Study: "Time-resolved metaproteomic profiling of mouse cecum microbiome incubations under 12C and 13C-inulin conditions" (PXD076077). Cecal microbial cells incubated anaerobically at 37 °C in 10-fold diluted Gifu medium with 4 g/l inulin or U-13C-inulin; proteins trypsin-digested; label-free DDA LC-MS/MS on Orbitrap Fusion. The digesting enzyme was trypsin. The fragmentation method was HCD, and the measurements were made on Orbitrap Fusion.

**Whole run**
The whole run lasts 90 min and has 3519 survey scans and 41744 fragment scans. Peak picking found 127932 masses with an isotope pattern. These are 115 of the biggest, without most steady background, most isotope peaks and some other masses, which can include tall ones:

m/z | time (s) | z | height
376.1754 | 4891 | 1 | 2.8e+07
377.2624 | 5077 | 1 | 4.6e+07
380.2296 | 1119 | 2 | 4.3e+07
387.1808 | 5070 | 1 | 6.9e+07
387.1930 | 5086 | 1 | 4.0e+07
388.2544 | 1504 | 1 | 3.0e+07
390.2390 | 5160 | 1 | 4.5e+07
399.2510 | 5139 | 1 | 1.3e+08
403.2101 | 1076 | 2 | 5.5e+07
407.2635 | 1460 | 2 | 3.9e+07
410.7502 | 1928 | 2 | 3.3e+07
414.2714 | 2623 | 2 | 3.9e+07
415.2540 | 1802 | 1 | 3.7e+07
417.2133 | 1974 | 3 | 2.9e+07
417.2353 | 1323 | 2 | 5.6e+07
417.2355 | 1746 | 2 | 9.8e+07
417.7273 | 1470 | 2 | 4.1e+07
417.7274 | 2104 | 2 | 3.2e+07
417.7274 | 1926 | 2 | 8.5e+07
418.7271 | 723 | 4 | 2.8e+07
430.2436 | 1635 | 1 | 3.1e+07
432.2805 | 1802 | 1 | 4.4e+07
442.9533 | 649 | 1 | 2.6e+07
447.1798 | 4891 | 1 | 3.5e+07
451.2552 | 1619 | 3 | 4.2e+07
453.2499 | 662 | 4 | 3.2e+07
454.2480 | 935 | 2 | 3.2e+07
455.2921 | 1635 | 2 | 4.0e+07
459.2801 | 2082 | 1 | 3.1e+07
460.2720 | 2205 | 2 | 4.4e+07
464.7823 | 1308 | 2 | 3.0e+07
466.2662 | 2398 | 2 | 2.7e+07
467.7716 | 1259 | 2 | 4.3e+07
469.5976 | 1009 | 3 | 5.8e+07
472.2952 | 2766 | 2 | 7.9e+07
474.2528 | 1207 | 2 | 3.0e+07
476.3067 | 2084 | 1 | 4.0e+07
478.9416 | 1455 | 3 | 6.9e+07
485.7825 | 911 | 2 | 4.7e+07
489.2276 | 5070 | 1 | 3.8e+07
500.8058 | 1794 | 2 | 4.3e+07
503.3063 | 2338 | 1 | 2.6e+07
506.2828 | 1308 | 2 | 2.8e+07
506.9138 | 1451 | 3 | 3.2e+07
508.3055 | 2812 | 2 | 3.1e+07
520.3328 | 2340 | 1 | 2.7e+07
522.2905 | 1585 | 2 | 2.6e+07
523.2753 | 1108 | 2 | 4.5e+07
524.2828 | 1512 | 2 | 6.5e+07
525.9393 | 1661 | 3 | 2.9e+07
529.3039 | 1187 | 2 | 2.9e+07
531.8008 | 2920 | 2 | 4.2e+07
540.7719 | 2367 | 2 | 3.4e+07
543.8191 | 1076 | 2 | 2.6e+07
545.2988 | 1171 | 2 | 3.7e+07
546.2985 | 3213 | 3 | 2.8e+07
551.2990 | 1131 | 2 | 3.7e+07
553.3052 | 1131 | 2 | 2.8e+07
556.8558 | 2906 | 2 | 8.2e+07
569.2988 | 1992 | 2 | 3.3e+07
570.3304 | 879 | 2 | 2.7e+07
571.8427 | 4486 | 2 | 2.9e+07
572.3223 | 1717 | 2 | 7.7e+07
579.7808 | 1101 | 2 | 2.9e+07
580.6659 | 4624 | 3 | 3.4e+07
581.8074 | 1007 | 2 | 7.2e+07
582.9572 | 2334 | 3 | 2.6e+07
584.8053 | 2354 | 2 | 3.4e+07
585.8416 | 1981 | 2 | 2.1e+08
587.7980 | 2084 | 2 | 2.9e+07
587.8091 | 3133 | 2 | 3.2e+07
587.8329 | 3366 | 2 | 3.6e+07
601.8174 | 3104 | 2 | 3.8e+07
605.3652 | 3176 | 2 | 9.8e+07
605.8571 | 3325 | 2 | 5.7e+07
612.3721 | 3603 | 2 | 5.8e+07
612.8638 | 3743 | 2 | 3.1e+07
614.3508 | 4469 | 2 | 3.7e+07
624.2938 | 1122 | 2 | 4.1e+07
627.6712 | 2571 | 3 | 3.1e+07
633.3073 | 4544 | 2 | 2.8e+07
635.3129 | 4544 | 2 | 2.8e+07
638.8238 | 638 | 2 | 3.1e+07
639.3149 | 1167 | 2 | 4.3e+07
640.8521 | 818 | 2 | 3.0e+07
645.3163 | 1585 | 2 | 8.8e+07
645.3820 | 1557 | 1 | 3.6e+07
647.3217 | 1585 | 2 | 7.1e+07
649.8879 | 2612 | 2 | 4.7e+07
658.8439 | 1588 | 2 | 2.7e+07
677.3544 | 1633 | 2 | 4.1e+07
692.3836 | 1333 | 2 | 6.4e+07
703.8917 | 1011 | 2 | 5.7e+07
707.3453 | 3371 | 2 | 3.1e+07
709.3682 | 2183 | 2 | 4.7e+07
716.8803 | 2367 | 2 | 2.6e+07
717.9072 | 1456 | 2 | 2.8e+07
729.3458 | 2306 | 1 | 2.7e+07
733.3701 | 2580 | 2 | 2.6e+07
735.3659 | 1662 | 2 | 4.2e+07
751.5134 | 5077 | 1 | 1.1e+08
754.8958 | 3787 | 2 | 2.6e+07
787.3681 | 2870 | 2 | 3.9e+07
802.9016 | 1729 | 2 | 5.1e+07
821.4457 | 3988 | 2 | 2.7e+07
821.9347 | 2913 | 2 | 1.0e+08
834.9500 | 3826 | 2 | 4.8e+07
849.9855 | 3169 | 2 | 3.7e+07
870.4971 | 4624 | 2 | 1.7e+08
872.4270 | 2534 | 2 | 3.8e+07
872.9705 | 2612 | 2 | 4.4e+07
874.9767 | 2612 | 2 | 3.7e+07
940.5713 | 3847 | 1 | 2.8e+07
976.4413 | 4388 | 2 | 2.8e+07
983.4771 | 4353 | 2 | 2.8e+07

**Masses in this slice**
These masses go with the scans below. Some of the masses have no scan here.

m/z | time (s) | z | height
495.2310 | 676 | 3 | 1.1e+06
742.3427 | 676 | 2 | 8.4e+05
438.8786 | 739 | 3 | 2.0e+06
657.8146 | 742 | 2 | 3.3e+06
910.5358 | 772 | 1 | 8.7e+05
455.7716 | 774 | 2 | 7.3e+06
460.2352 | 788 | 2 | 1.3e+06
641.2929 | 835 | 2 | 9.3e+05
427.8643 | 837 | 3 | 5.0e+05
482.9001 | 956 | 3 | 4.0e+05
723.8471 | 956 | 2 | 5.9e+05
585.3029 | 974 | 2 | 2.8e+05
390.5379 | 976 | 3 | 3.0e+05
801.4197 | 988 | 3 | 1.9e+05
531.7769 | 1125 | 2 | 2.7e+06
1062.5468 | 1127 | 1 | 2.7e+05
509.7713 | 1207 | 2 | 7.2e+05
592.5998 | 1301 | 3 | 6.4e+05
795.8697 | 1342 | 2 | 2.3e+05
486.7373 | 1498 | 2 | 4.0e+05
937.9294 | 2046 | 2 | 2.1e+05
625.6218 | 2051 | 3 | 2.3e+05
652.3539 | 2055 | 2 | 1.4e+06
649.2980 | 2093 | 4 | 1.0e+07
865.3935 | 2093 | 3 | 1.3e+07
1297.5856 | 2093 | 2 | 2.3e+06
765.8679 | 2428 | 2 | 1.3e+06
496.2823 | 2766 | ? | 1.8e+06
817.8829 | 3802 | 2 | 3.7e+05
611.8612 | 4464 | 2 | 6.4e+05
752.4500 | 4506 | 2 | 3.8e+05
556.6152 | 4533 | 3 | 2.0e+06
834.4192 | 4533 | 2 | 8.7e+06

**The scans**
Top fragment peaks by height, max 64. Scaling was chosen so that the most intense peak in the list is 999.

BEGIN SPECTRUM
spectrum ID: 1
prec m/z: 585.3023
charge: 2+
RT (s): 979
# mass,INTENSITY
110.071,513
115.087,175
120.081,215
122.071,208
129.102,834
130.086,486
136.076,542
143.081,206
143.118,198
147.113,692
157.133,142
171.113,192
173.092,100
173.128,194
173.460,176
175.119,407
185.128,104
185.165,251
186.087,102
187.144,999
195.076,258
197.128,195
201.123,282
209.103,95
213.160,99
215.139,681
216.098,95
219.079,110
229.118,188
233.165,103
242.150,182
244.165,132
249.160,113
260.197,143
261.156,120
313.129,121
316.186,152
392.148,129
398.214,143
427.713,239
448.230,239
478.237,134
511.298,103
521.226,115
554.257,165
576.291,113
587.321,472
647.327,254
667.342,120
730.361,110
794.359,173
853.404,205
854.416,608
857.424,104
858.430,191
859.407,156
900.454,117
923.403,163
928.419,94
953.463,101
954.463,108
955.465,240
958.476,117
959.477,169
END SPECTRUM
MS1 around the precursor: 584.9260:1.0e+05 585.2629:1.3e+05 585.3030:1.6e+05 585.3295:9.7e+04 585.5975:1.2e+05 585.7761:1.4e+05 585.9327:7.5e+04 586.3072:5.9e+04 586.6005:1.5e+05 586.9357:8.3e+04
Likeliest peptide: TLTPMDIHNK (firm, 99%)
Marked peaks:
187.144 a(2)
129.102 y(1)-18
147.113 y(1)
215.139 b(2)
854.416 y(7)
110.071 imm H
130.086 y(1)-17
955.465 y(8)
427.713 y(7)^2+
197.128 b(2)-18
316.186 b(3)
398.214 y(3)
478.237 y(8)^2+
261.156 y(2)
511.298 y(4)

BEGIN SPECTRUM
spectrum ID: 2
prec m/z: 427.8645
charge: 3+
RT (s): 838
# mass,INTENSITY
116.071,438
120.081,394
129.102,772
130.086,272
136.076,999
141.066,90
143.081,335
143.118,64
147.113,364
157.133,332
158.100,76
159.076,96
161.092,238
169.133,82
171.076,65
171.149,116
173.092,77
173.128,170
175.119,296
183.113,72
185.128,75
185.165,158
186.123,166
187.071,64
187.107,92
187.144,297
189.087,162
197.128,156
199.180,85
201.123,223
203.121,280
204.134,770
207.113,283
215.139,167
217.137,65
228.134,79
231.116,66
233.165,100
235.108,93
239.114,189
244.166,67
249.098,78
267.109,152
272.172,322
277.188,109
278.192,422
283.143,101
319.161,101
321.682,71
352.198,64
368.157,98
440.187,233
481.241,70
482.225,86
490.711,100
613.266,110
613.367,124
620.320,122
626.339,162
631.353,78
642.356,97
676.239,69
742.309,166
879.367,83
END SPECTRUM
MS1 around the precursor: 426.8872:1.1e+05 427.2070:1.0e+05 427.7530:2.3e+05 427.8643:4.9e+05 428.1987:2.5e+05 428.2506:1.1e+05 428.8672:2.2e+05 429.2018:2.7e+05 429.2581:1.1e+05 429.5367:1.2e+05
Likeliest peptide: STLTHEMYDGK (firm, 99%)
Marked peaks:
136.076 imm Y
129.102 y(1)-18
204.134 y(2)
147.113 y(1)
130.086 y(1)-17
161.092 a(2)
440.187 y(7)^2+
742.309 y(6)
186.123 y(2)-18
189.087 b(2)
613.266 y(5)
319.161 y(3)
490.711 y(8)^2+
368.157 int THE
187.107 y(2)-17
482.225 y(4)
879.367 y(7)
481.241 int LTHE
171.076 b(2)-18
352.198 int LTH

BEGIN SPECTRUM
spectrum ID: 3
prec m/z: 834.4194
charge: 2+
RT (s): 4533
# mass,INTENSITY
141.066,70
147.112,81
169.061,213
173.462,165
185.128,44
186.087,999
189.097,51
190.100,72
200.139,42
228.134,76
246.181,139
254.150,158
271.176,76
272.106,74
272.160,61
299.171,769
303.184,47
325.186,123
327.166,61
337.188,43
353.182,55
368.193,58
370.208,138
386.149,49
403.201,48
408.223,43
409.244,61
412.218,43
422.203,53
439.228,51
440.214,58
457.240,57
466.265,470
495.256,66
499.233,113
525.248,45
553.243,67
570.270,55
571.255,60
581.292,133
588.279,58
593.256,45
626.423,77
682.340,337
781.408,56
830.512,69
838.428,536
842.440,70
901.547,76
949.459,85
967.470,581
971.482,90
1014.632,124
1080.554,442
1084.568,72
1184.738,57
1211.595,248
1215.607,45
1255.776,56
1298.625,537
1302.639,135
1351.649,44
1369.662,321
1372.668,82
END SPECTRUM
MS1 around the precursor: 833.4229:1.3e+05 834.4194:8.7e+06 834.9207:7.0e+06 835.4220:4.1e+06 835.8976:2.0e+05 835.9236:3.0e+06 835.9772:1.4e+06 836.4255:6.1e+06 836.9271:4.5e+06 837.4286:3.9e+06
Likeliest peptide: ANLASMIEGVTDGYVK (firm, 99%)
Marked peaks:
186.087 b(2)
299.171 b(3)
967.470 y(9)
1298.625 y(12)
838.428 y(8)
466.265 y(4)
1080.554 y(10)
682.340 y(6)
1369.662 y(13)
1211.595 y(11)
169.061 b(2)-17
254.150 int LAS-18
246.181 y(2)
370.208 b(4)
581.292 y(5)
949.459 y(9)-18
147.112 y(1)
228.134 int NL
271.176 a(3)
409.244 y(3)
272.160 int LAS
571.255 b(6)-17
588.279 b(6)
440.214 b(5)-17
457.240 b(5)
781.408 y(7)
353.182 b(4)-17
570.270 b(6)-18
439.228 b(5)-18
403.201 int LASM
185.128 int LA
1351.649 y(13)-18
200.139 int NL-28

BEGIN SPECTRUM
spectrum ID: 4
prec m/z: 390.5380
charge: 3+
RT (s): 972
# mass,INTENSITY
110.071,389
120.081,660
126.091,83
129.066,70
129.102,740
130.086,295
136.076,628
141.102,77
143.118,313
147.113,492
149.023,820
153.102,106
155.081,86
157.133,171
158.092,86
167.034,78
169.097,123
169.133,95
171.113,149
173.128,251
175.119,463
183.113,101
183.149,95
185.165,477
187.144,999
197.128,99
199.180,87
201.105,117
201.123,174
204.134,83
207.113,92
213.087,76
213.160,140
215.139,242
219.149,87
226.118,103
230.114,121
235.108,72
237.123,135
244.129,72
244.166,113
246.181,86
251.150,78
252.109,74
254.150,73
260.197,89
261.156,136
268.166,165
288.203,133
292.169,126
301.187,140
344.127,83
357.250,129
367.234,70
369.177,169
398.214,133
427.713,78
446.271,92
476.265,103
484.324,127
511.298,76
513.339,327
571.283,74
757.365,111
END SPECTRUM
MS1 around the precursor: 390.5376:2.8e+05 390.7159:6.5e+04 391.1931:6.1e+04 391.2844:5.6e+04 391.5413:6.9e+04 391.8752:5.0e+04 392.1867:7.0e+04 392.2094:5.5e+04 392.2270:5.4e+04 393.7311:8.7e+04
Same neutral mass as scan 1, at another charge and at about the same time. Shared peaks include scan 1's b(2), y(1), y(2), y(3), y(4) and y(7)^2+.
Likeliest peptide: TLTPMDIHNK (firm, 99%)
Marked peaks:
187.144 a(2)
129.102 y(1)-18
147.113 y(1)
110.071 imm H
130.086 y(1)-17
215.139 b(2)
261.156 y(2)
398.214 y(3)
757.365 y(6)
197.128 b(2)-18
344.127 int PMD
427.713 y(7)^2+
511.298 y(4)
244.129 y(2)-17

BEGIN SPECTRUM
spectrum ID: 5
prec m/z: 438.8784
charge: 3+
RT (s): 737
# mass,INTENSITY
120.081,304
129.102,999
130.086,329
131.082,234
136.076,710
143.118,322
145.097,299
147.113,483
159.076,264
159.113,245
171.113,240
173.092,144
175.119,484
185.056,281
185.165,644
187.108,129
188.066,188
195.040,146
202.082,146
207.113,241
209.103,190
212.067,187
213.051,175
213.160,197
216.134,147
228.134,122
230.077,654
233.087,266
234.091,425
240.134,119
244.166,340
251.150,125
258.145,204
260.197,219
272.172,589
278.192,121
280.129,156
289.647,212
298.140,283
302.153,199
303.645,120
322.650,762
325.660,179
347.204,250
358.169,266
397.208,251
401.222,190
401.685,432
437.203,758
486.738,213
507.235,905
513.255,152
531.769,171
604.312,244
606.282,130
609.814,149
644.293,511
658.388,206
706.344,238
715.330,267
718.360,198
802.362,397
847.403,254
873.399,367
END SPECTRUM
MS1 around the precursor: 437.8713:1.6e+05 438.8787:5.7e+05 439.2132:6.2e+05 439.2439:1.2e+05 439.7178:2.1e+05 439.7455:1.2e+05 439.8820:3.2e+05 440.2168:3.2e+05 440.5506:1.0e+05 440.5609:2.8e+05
Likeliest peptide: no reliable match

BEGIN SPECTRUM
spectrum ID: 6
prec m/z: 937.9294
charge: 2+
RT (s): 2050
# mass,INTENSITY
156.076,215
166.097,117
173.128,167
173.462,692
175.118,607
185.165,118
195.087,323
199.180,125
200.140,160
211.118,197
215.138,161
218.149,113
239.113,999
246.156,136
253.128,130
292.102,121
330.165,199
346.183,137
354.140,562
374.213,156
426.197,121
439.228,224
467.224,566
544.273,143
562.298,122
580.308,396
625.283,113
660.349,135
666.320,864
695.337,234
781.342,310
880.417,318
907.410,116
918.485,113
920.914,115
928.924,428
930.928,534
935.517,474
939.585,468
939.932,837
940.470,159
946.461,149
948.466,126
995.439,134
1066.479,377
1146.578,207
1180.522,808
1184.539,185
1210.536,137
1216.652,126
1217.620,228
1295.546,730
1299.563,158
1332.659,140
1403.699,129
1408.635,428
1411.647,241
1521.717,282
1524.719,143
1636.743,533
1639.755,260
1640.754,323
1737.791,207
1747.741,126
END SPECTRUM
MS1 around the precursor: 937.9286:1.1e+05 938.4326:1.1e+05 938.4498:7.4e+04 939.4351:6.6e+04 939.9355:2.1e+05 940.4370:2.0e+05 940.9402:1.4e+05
Likeliest peptide: HTDLLDNGEVDYEQAR (firm, 99%)
Marked peaks:
239.113 b(2)
666.320 y(5)
1180.522 y(10)
1295.546 y(11)
175.118 y(1)
467.224 b(4)
354.140 b(3)
1636.743 y(14)
928.924 precursor-18^2+
1408.635 y(12)
580.308 b(5)
1066.479 y(9)
880.417 y(7)
781.342 y(6)
1521.717 y(13)
695.337 b(6)
439.228 a(4)
1737.791 y(15)
330.165 int TDL
211.118 a(2)
374.213 y(3)
246.156 y(2)
995.439 b(9)
562.298 b(5)-18

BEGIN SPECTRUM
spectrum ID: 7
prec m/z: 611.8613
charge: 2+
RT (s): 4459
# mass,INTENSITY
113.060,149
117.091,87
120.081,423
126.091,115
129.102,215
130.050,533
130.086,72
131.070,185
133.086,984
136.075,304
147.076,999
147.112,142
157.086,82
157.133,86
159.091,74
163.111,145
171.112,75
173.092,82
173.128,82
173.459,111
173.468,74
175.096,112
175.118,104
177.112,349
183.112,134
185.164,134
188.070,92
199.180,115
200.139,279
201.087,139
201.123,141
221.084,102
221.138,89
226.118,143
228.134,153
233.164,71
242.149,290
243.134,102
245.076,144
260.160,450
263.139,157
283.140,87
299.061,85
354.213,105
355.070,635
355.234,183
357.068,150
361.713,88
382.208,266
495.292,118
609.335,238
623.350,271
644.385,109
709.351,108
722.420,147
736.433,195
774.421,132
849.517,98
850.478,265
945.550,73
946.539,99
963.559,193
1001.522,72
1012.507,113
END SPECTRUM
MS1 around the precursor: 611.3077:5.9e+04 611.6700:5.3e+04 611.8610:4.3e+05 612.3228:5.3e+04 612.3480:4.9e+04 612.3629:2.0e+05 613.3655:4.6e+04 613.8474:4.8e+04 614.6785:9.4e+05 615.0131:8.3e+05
Likeliest peptide: QVPQGVLQLLQ (good, 95%)
Marked peaks:
147.076 y(1)
130.050 y(1)-17
260.160 y(2)
242.149 y(2)-18
200.139 a(2)
623.350 int PQGVLQ
382.208 int VPQG
850.478 b(8)
609.335 b(6)
963.559 b(9)
355.234 y(3)-18
228.134 b(2)
722.420 b(7)
495.292 int PQGVL
243.134 y(2)-17
946.539 b(9)-17
283.140 int PQG
945.550 b(9)-18

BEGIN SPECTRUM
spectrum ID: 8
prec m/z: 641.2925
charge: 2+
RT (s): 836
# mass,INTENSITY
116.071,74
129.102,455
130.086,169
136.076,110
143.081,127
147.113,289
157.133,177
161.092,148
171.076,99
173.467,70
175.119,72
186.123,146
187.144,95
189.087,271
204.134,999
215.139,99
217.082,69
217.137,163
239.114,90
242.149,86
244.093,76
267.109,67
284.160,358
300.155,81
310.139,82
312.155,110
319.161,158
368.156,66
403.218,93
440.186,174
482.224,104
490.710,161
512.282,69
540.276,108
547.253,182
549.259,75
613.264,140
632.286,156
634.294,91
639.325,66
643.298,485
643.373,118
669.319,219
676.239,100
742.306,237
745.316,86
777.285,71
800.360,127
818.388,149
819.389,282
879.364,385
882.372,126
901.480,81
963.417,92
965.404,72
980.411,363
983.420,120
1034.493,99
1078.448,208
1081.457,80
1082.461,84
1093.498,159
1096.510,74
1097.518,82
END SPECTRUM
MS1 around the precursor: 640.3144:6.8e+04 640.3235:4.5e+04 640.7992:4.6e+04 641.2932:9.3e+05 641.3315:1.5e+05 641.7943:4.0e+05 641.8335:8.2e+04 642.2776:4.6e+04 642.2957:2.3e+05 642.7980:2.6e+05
The same neutral mass as scan 2, at another charge and at about the same time. Shared peaks include scan 2's y(2), y(3), y(4), y(5), y(6), y(7), y(7)^2+ and y(8)^2+.
Likeliest peptide: STLTHEMYDGK (firm, 99%)
Marked peaks:
204.134 y(2)
129.102 y(1)-18
879.364 y(7)
980.411 y(8)
284.160 b(3)-18
147.113 y(1)
189.087 b(2)
742.306 y(6)
669.319 b(6)
1078.448 b(9)
547.253 y(9)^2+
440.186 y(7)^2+
130.086 y(1)-17
490.710 y(8)^2+
1093.498 y(9)
319.161 y(3)
632.286 precursor-18^2+
161.092 a(2)
186.123 y(2)-18
613.264 y(5)
800.360 b(7)
136.076 imm Y
540.276 b(5)
482.224 y(4)
171.076 b(2)-18
215.139 int TL
187.144 int TL-28
403.218 b(4)
963.417 b(8)
239.114 int TH
512.282 a(5)
267.109 int HE
368.156 int THE

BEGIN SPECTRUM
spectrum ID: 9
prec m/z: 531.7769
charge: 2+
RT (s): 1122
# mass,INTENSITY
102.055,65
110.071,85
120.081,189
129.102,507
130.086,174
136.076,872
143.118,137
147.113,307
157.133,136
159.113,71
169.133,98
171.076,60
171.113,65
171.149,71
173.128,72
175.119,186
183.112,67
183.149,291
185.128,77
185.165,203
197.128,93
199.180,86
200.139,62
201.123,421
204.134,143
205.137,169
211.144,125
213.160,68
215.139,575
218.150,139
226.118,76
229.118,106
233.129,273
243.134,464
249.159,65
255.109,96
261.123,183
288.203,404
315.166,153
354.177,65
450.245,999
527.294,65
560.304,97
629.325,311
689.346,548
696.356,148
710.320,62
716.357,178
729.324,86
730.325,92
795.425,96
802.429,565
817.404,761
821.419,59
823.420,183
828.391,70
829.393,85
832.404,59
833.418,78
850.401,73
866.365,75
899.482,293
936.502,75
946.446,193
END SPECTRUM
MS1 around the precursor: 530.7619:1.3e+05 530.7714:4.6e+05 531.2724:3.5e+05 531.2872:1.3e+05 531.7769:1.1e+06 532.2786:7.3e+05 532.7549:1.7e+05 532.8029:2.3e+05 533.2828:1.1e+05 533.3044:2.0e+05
Likeliest peptide: YPIEENVAK (firm, 99%)
Marked peaks:
450.245 y(8)^2+
136.076 imm Y
802.429 y(7)
689.346 y(6)
129.102 y(1)-18
201.123 y(2)-17
147.113 y(1)
899.482 y(8)
233.129 a(2)
261.123 b(2)
130.086 y(1)-17
218.150 y(2)
560.304 y(5)
102.055 imm E
200.139 y(2)-18

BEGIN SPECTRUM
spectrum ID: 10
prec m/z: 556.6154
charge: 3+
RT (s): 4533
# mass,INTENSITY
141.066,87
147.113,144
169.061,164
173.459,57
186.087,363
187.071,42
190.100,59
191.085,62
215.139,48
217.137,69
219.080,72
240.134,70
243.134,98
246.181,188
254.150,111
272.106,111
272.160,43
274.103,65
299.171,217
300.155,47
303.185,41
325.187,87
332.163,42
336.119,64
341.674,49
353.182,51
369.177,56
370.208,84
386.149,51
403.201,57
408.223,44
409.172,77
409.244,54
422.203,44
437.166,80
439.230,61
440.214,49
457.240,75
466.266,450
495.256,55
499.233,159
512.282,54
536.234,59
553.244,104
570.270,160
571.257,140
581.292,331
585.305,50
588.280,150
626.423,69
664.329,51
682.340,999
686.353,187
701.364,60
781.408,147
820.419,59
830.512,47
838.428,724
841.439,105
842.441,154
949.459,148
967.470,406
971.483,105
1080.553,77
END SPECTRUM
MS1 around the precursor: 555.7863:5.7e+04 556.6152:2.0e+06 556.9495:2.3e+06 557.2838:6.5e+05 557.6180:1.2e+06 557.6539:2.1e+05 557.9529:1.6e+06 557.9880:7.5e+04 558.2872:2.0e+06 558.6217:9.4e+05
The same neutral mass as scan 3, in a different charge state and at about the same time. Shared peaks include that scan's y(3), y(4), y(5), y(6), y(7), y(8), y(9) and y(10).
Likeliest peptide: ANLASMIEGVTDGYVK (firm, 99%)
Marked peaks:
682.340 y(6)
838.428 y(8)
466.266 y(4)
967.470 y(9)
186.087 b(2)
581.292 y(5)
299.171 b(3)
246.181 y(2)
169.061 b(2)-17
570.270 b(6)-18
588.280 b(6)
949.459 y(9)-18
781.408 y(7)
147.113 y(1)
571.257 b(6)-17
254.150 int LAS-18
243.134 int IE
370.208 b(4)
437.166 int TDGY
1080.553 y(10)
457.240 b(5)
219.080 int SM
274.103 int TDG
336.119 int DGY
191.085 int SM-28
439.230 b(5)-18
701.364 b(7)
820.419 y(8)-18
403.201 int LASM
409.244 y(3)
353.182 b(4)-17
664.329 y(6)-18
341.674 y(6)^2+
440.214 b(5)-17
215.139 int IE-28
300.155 int IEG
272.160 int LAS
187.071 int EG
332.163 int SMI

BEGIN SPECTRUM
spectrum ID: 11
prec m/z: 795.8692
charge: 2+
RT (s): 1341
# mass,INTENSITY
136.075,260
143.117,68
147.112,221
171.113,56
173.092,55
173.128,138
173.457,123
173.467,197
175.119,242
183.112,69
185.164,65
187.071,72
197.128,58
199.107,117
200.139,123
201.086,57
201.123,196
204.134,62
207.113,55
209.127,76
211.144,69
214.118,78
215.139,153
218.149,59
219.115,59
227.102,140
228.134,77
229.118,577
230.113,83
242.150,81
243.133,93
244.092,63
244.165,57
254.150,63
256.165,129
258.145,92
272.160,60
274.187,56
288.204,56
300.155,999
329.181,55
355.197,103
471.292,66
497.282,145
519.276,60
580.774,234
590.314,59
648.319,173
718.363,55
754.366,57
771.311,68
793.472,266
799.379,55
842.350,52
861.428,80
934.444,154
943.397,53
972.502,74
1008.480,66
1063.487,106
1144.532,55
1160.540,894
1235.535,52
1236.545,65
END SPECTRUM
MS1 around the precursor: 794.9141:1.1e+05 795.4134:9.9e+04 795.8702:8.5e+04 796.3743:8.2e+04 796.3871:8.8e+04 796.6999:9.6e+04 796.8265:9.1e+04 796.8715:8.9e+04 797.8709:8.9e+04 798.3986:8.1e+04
Likeliest peptide: IDAMPESEQAEATAK (firm, 99%)
Marked peaks:
300.155 b(3)
1160.540 y(11)
229.118 b(2)
580.774 y(11)^2+
147.112 y(1)
201.123 a(2)
934.444 y(9)
227.102 int PE
200.139 y(2)-18
199.107 int PE-28
1063.487 y(10)
187.071 int DA
519.276 y(5)
272.160 a(3)
590.314 y(6)
218.149 y(2)
201.086 int AE
173.092 int AT

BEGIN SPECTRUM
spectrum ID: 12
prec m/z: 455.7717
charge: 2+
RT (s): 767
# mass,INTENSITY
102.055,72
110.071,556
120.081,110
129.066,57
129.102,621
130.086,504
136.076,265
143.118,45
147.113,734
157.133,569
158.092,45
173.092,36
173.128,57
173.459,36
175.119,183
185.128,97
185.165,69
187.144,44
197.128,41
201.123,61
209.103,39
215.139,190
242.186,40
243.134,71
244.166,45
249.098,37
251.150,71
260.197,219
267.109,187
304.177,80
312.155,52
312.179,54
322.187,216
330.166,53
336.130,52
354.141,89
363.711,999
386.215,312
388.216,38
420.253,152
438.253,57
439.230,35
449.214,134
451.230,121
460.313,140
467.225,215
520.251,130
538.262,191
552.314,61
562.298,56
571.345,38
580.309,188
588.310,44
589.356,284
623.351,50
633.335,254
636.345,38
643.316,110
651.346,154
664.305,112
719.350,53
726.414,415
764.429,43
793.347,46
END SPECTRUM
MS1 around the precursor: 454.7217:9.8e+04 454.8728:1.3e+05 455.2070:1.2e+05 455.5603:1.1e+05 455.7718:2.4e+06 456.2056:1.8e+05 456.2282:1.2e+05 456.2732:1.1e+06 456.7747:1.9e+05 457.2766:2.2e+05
Likeliest peptide: ALHESIIK (firm, 99%)
Marked peaks:
363.711 y(6)^2+
147.113 y(1)
129.102 y(1)-18
157.133 a(2)
110.071 imm H
130.086 y(1)-17
726.414 y(6)
589.356 y(5)
633.335 b(6)-18
260.197 y(2)
322.187 b(3)
467.225 int LHES
538.262 b(5)
267.109 int HE
651.346 b(6)
420.253 y(7)^2+
460.313 y(4)
520.251 b(5)-18
451.230 b(4)
185.128 b(2)
354.141 int HES
304.177 b(3)-18
102.055 imm E
251.150 int LH
201.123 int SI
173.128 int SI-28
330.166 int ESI
312.155 int ESI-18
336.130 int HES-18
623.351 a(6)
764.429 b(7)
242.186 y(2)-18
571.345 y(5)-18
249.098 int HE-18

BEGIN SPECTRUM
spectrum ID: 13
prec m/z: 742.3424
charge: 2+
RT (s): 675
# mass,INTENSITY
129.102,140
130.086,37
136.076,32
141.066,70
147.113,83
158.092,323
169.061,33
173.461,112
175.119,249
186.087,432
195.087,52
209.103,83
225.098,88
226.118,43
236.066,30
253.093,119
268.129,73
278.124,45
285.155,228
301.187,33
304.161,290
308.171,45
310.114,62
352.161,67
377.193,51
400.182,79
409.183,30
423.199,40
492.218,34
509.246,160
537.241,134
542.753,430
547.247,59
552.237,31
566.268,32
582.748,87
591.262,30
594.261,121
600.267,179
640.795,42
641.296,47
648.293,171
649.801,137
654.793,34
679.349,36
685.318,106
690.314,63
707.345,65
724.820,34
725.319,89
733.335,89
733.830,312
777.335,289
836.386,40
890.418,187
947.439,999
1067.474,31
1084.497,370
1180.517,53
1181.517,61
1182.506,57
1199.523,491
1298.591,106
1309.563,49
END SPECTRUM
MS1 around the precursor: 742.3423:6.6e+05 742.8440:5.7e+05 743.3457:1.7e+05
Likeliest peptide: NAVDHGIETNEER (firm, 99%)
Marked peaks:
947.439 y(8)
1199.523 y(10)
186.087 b(2)
542.753 y(9)^2+
1084.497 y(9)
158.092 a(2)
733.830 precursor-17^2+
304.161 y(2)
777.335 y(6)
175.119 y(1)
285.155 b(3)
890.418 y(7)
600.267 y(10)^2+
648.293 y(5)
509.246 a(5)
649.801 y(11)^2+
537.241 b(5)
594.261 b(6)
253.093 int DH
685.318 y(12)^2+
1298.591 y(11)
733.335 precursor-18^2+
225.098 int DH-28
400.182 b(4)
268.129 b(3)-17
352.161 int VDH
707.345 b(7)
690.314 b(7)-17
310.114 int DHG
1181.517 y(10)-18
547.247 y(4)
1182.506 y(10)-17
1180.517 b(11)
195.087 int HG
1309.563 b(12)
641.296 y(11)-18^2+ isotope
308.171 int HGI
640.795 y(11)-18^2+
836.386 b(8)
423.199 int AVDH
679.349 a(7)
169.061 b(2)-17
566.268 a(6)
1067.474 y(9)-17
409.183 int VDHG
591.262 y(10)-18^2+

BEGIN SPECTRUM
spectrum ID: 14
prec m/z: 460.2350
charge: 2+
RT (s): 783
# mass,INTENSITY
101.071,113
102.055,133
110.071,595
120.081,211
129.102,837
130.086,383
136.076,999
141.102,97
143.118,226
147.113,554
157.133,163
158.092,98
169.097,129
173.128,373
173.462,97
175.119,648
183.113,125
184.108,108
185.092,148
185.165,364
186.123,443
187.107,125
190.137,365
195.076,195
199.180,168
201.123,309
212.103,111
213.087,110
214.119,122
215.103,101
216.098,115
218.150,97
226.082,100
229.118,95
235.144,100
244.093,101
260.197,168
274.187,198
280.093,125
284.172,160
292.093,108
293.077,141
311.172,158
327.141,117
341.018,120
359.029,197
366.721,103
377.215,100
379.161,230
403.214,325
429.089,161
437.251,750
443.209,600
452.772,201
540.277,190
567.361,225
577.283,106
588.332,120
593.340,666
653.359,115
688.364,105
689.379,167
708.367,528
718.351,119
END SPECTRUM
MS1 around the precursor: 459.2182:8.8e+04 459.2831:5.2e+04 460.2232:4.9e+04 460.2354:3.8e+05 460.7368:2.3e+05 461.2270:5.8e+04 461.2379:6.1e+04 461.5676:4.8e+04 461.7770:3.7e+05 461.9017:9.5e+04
Likeliest peptide: NPDGFTLR (fair, 75%)
Marked peaks:
593.340 y(5)
175.119 y(1)
708.367 y(6)
403.214 y(7)^2+
120.081 imm F
195.076 b(2)-17
212.103 b(2)
184.108 a(2)
158.092 y(1)-17

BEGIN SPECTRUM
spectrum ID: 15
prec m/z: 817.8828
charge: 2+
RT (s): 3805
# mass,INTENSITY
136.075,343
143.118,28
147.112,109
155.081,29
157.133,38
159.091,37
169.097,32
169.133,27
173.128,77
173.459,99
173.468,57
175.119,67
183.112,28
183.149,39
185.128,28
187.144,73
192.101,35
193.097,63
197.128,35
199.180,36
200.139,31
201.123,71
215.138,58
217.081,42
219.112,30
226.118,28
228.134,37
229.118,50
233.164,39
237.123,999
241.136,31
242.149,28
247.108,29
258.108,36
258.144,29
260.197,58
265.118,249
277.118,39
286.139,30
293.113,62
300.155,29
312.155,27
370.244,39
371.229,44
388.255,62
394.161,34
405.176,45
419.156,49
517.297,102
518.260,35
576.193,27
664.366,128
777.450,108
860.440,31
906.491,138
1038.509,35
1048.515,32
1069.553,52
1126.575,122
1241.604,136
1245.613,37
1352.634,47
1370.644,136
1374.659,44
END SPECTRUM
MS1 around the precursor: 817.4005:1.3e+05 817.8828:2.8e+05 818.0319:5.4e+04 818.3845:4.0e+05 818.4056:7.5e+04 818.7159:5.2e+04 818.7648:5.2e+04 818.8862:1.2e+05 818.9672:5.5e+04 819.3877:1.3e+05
Likeliest peptide: TYEDGYELFEQIK (firm, 99%)
Marked peaks:
237.123 a(2)
136.075 imm Y
265.118 b(2)
906.491 y(7)
1370.644 y(11)
1241.604 y(10)
664.366 y(5)
1126.575 y(9)
147.112 y(1)
777.450 y(6)
517.297 y(4)
388.255 y(3)
293.113 int YE
260.197 y(2)
1069.553 y(8)
1352.634 y(11)-18
405.176 int FEQ
371.229 y(3)-17
277.118 int FE
370.244 y(3)-18
258.108 int EQ
518.260 int LFEQ
394.161 b(3)
247.108 b(2)-18
242.149 int QI

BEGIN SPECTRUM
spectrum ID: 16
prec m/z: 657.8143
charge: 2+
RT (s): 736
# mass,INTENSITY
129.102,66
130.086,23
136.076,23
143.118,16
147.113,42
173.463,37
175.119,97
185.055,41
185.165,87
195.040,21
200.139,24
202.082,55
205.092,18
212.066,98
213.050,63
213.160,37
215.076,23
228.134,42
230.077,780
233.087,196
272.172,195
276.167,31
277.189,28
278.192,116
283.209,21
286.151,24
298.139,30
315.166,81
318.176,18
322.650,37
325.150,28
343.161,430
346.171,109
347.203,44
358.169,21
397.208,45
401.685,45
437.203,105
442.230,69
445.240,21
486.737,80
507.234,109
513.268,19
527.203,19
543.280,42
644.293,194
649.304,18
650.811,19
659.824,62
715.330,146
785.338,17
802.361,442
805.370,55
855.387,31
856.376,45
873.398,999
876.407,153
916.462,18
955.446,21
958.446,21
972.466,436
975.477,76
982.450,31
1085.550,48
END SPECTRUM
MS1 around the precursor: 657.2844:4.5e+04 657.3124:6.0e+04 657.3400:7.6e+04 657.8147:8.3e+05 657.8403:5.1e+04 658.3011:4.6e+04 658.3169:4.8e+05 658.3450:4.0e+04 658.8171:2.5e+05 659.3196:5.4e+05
Likeliest peptide: none found

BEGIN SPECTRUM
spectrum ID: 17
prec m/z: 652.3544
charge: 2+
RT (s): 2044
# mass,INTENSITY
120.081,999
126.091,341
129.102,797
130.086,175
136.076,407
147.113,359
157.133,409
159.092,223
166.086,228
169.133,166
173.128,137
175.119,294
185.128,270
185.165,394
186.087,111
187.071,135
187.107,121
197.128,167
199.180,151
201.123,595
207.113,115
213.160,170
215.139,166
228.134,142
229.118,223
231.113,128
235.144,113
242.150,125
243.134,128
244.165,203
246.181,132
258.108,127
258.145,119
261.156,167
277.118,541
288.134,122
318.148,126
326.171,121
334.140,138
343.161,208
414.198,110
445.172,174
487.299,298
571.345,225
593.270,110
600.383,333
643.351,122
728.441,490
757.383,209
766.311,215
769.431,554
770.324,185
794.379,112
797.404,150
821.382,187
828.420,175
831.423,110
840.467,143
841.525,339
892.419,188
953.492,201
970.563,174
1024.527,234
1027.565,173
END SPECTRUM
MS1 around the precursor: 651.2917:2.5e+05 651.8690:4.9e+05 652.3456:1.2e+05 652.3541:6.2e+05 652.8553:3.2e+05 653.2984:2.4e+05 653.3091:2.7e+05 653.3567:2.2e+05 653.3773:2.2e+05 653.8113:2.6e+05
Likeliest peptide: EGFELQLSRPK (firm, 99%)
Marked peaks:
120.081 imm F
129.102 y(1)-18
728.441 y(6)
147.113 y(1)
841.525 y(7)
600.383 y(5)
487.299 y(4)
244.165 y(2)
130.086 y(1)-17
445.172 b(4)-18
970.563 y(8)
334.140 b(3)
187.071 b(2)
643.351 precursor-18^2+

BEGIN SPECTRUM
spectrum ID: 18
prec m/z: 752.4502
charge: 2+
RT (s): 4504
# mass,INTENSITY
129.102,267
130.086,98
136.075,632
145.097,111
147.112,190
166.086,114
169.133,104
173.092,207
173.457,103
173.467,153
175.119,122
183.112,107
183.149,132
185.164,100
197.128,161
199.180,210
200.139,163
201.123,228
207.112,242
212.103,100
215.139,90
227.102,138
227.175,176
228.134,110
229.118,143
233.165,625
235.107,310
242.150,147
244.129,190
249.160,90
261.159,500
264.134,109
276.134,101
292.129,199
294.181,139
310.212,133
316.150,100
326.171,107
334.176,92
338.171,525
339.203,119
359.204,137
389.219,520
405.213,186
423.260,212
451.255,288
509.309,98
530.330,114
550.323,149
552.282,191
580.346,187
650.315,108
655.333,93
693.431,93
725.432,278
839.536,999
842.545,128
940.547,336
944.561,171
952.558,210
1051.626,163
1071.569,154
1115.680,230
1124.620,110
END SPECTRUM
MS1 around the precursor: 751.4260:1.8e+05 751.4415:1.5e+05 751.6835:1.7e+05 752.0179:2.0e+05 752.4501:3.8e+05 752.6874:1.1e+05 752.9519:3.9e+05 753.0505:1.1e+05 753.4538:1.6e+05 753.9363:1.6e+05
Likeliest peptide: FLQYIPVIAQAIK (firm, 99%)
Marked peaks:
839.536 y(8)
136.075 imm Y
233.165 a(2)
389.219 b(3)
261.159 b(2)
129.102 y(1)-18
1115.680 y(10)
552.282 b(4)
147.112 y(1)
580.346 int PVIAQA
405.213 int LQY
310.212 int IPV
530.330 y(5)
130.086 y(1)-17
509.309 int PVIAQ

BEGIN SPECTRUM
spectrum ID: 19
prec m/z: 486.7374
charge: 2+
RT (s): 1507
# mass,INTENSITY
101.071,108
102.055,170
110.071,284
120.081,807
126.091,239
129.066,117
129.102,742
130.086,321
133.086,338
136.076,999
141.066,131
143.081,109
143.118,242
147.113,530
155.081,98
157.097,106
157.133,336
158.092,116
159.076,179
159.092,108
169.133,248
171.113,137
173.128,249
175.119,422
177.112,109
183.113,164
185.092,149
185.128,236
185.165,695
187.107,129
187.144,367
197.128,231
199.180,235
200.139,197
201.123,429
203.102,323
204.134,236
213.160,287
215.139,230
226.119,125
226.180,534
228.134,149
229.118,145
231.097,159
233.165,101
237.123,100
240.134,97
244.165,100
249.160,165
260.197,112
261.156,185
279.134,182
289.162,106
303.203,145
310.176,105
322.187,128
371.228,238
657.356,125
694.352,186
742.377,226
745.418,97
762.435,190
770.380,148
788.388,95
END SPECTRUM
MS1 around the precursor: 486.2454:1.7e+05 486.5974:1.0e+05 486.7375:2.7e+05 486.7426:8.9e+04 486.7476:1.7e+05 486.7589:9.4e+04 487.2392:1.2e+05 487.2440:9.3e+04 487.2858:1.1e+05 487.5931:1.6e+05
Likeliest peptide: TEYFEVGK (good, 95%)
Marked peaks:
136.076 imm Y
120.081 imm F
129.102 y(1)-18
147.113 y(1)
203.102 a(2)
130.086 y(1)-17
204.134 y(2)
742.377 y(6)
102.055 imm E
231.097 b(2)
303.203 y(3)
187.107 y(2)-17

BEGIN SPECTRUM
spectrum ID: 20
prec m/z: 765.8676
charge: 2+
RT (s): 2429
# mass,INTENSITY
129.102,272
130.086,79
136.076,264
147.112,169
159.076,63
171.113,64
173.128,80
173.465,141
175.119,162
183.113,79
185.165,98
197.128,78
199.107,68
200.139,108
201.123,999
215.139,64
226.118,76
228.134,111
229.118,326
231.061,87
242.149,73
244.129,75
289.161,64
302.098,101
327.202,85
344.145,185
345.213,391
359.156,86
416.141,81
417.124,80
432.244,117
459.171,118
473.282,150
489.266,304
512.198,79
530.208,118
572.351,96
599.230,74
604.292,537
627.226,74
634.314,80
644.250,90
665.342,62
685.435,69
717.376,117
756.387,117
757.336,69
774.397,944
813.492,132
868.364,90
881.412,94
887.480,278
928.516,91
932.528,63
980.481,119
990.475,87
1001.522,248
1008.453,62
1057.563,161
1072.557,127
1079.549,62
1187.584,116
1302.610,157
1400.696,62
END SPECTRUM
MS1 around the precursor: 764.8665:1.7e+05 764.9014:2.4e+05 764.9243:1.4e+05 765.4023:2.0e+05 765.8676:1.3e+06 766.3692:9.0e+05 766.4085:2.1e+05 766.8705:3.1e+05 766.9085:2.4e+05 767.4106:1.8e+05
Likeliest peptide: DLDDANIGLN(deam)GSPTK (firm, 99%)
Marked peaks:
201.123 a(2)
774.397 y(8)
604.292 y(6)
345.213 y(3)
229.118 b(2)
489.266 y(5)
887.480 y(9)
129.102 y(1)-18
1001.522 y(10)
344.145 b(3)
147.112 y(1)
1302.610 y(13)
1072.557 y(11)
459.171 b(4)
530.208 b(5)
756.387 y(8)-18
432.244 y(4)
717.376 y(7)
1187.584 y(12)
228.134 int NI
200.139 int NI-28
302.098 int DDA
644.250 b(6)
231.061 int DD
327.202 y(3)-18
416.141 int DDAN
130.086 y(1)-17
512.198 b(5)-18
627.226 b(6)-17
757.336 b(7)
199.107 int PT
171.113 int IG

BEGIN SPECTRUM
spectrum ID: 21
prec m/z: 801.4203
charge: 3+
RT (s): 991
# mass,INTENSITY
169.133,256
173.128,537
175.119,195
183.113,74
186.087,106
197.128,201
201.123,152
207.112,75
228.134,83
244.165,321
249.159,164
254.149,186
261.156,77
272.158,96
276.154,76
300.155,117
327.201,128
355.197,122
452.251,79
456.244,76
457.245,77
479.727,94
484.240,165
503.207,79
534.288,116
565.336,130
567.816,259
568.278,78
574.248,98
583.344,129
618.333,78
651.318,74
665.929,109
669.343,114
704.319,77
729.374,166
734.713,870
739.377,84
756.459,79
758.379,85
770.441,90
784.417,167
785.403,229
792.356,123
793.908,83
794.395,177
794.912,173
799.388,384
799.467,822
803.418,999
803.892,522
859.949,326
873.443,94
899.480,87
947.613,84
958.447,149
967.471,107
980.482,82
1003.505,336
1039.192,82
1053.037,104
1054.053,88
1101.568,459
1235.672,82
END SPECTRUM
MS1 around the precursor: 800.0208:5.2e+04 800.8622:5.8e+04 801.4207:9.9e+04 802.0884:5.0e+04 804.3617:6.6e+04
Likeliest peptide: TVPVSAEPEKEPAPAKEETPAPK (good, 90%)
Marked peaks:
734.713 y(21)^3+
173.128 a(2)
1101.568 y(21)^2+
1003.505 y(19)^2+
859.949 y(16)^2+
244.165 y(2)
484.240 int EPEK
201.123 b(2)
355.197 int PEK
534.288 y(10)^2+
1053.037 y(20)^2+
899.480 y(8)
618.333 y(12)^2+
183.113 b(2)-18

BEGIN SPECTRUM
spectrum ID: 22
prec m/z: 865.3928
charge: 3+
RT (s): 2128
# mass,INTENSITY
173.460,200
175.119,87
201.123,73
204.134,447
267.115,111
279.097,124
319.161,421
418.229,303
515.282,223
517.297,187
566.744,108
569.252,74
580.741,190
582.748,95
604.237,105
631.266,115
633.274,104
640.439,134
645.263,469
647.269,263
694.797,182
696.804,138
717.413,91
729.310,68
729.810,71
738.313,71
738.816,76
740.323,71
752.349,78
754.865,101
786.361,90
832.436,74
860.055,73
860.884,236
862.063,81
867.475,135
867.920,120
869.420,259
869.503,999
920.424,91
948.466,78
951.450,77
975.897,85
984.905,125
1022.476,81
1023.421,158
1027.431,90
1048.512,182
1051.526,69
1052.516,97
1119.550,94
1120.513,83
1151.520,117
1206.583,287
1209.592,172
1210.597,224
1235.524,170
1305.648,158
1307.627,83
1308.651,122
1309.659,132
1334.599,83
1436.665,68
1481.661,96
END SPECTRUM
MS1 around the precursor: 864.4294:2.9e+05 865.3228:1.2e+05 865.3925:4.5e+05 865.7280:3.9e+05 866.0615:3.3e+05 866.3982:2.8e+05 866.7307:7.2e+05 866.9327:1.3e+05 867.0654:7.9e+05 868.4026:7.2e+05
Likeliest peptide: YDSTHGTFNHEVSATDDSIVVDGK (firm, 99%)
Marked peaks:
645.263 b(11)^2+
204.134 y(2)
319.161 y(3)
418.229 y(4)
1206.583 y(12)
580.741 b(10)^2+
517.297 y(5)
1048.512 y(10)
694.797 b(12)^2+
1305.648 y(13)
1023.421 b(9)
279.097 b(2)
604.237 b(5)
1119.550 y(11)
717.413 y(7)
738.816 b(13)^2+ isotope
832.436 y(8)
729.810 b(13)-18^2+ isotope
738.313 b(13)^2+
729.310 b(13)-18^2+

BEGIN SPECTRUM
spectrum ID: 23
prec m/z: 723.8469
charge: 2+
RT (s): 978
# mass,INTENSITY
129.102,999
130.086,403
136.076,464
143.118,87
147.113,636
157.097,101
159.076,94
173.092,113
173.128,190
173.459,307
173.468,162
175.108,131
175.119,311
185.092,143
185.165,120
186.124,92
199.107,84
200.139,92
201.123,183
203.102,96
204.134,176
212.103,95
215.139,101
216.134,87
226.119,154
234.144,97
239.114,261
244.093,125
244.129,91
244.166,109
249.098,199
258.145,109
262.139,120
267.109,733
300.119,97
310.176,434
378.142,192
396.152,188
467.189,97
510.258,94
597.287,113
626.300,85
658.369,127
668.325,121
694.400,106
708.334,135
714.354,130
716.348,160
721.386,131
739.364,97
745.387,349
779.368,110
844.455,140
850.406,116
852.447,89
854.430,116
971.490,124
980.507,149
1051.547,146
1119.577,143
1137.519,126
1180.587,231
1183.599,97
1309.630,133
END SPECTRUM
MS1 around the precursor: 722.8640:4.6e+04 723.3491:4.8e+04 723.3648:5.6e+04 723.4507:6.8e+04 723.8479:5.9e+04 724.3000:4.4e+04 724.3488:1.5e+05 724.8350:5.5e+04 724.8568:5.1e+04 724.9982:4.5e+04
Likeliest peptide: HEEAGALAASAEYK (firm, 99%)
Marked peaks:
129.102 y(1)-18
267.109 b(2)
147.113 y(1)
136.076 imm Y
310.176 y(2)
130.086 y(1)-17
239.114 a(2)
1180.587 y(12)
249.098 b(2)-18
378.142 b(3)-18
396.152 b(3)
980.507 y(10)
1051.547 y(11)
708.334 b(7)
1309.630 y(13)
1137.519 b(12)
668.325 y(6)
850.406 b(9)
597.287 y(5)
779.368 b(8)
467.189 b(4)
739.364 y(7)
159.076 int AS
510.258 y(4)
852.447 y(8)

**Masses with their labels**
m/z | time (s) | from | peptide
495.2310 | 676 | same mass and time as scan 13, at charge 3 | NAVDHGIETNEER
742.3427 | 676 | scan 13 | NAVDHGIETNEER
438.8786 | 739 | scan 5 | unknown
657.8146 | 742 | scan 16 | unknown
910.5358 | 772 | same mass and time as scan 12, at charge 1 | ALHESIIK
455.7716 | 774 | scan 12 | ALHESIIK
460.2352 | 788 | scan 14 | NPDGFTLR (uncertain)
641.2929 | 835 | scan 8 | STLTHEMYDGK
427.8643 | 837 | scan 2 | STLTHEMYDGK
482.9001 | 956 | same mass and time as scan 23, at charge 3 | HEEAGALAASAEYK
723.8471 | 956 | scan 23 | HEEAGALAASAEYK
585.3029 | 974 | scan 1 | TLTPMDIHNK
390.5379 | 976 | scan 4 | TLTPMDIHNK
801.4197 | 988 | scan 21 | TVPVSAEPEKEPAPAKEETPAPK
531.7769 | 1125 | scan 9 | YPIEENVAK
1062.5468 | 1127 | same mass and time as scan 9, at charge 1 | YPIEENVAK
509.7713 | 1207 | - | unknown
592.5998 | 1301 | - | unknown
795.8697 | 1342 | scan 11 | IDAMPESEQAEATAK
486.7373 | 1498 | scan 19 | TEYFEVGK
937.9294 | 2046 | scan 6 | HTDLLDNGEVDYEQAR
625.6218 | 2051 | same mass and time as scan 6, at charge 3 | HTDLLDNGEVDYEQAR
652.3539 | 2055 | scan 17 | EGFELQLSRPK
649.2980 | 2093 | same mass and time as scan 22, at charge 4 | YDSTHGTFNHEVSATDDSIVVDGK
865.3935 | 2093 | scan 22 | YDSTHGTFNHEVSATDDSIVVDGK
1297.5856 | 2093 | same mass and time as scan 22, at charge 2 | YDSTHGTFNHEVSATDDSIVVDGK
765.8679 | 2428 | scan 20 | DLDDANIGLN(deam)GSPTK
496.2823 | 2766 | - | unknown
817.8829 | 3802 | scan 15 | TYEDGYELFEQIK
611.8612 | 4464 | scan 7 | QVPQGVLQLLQ
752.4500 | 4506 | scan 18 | FLQYIPVIAQAIK
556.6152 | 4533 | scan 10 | ANLASMIEGVTDGYVK
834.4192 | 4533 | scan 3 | ANLASMIEGVTDGYVK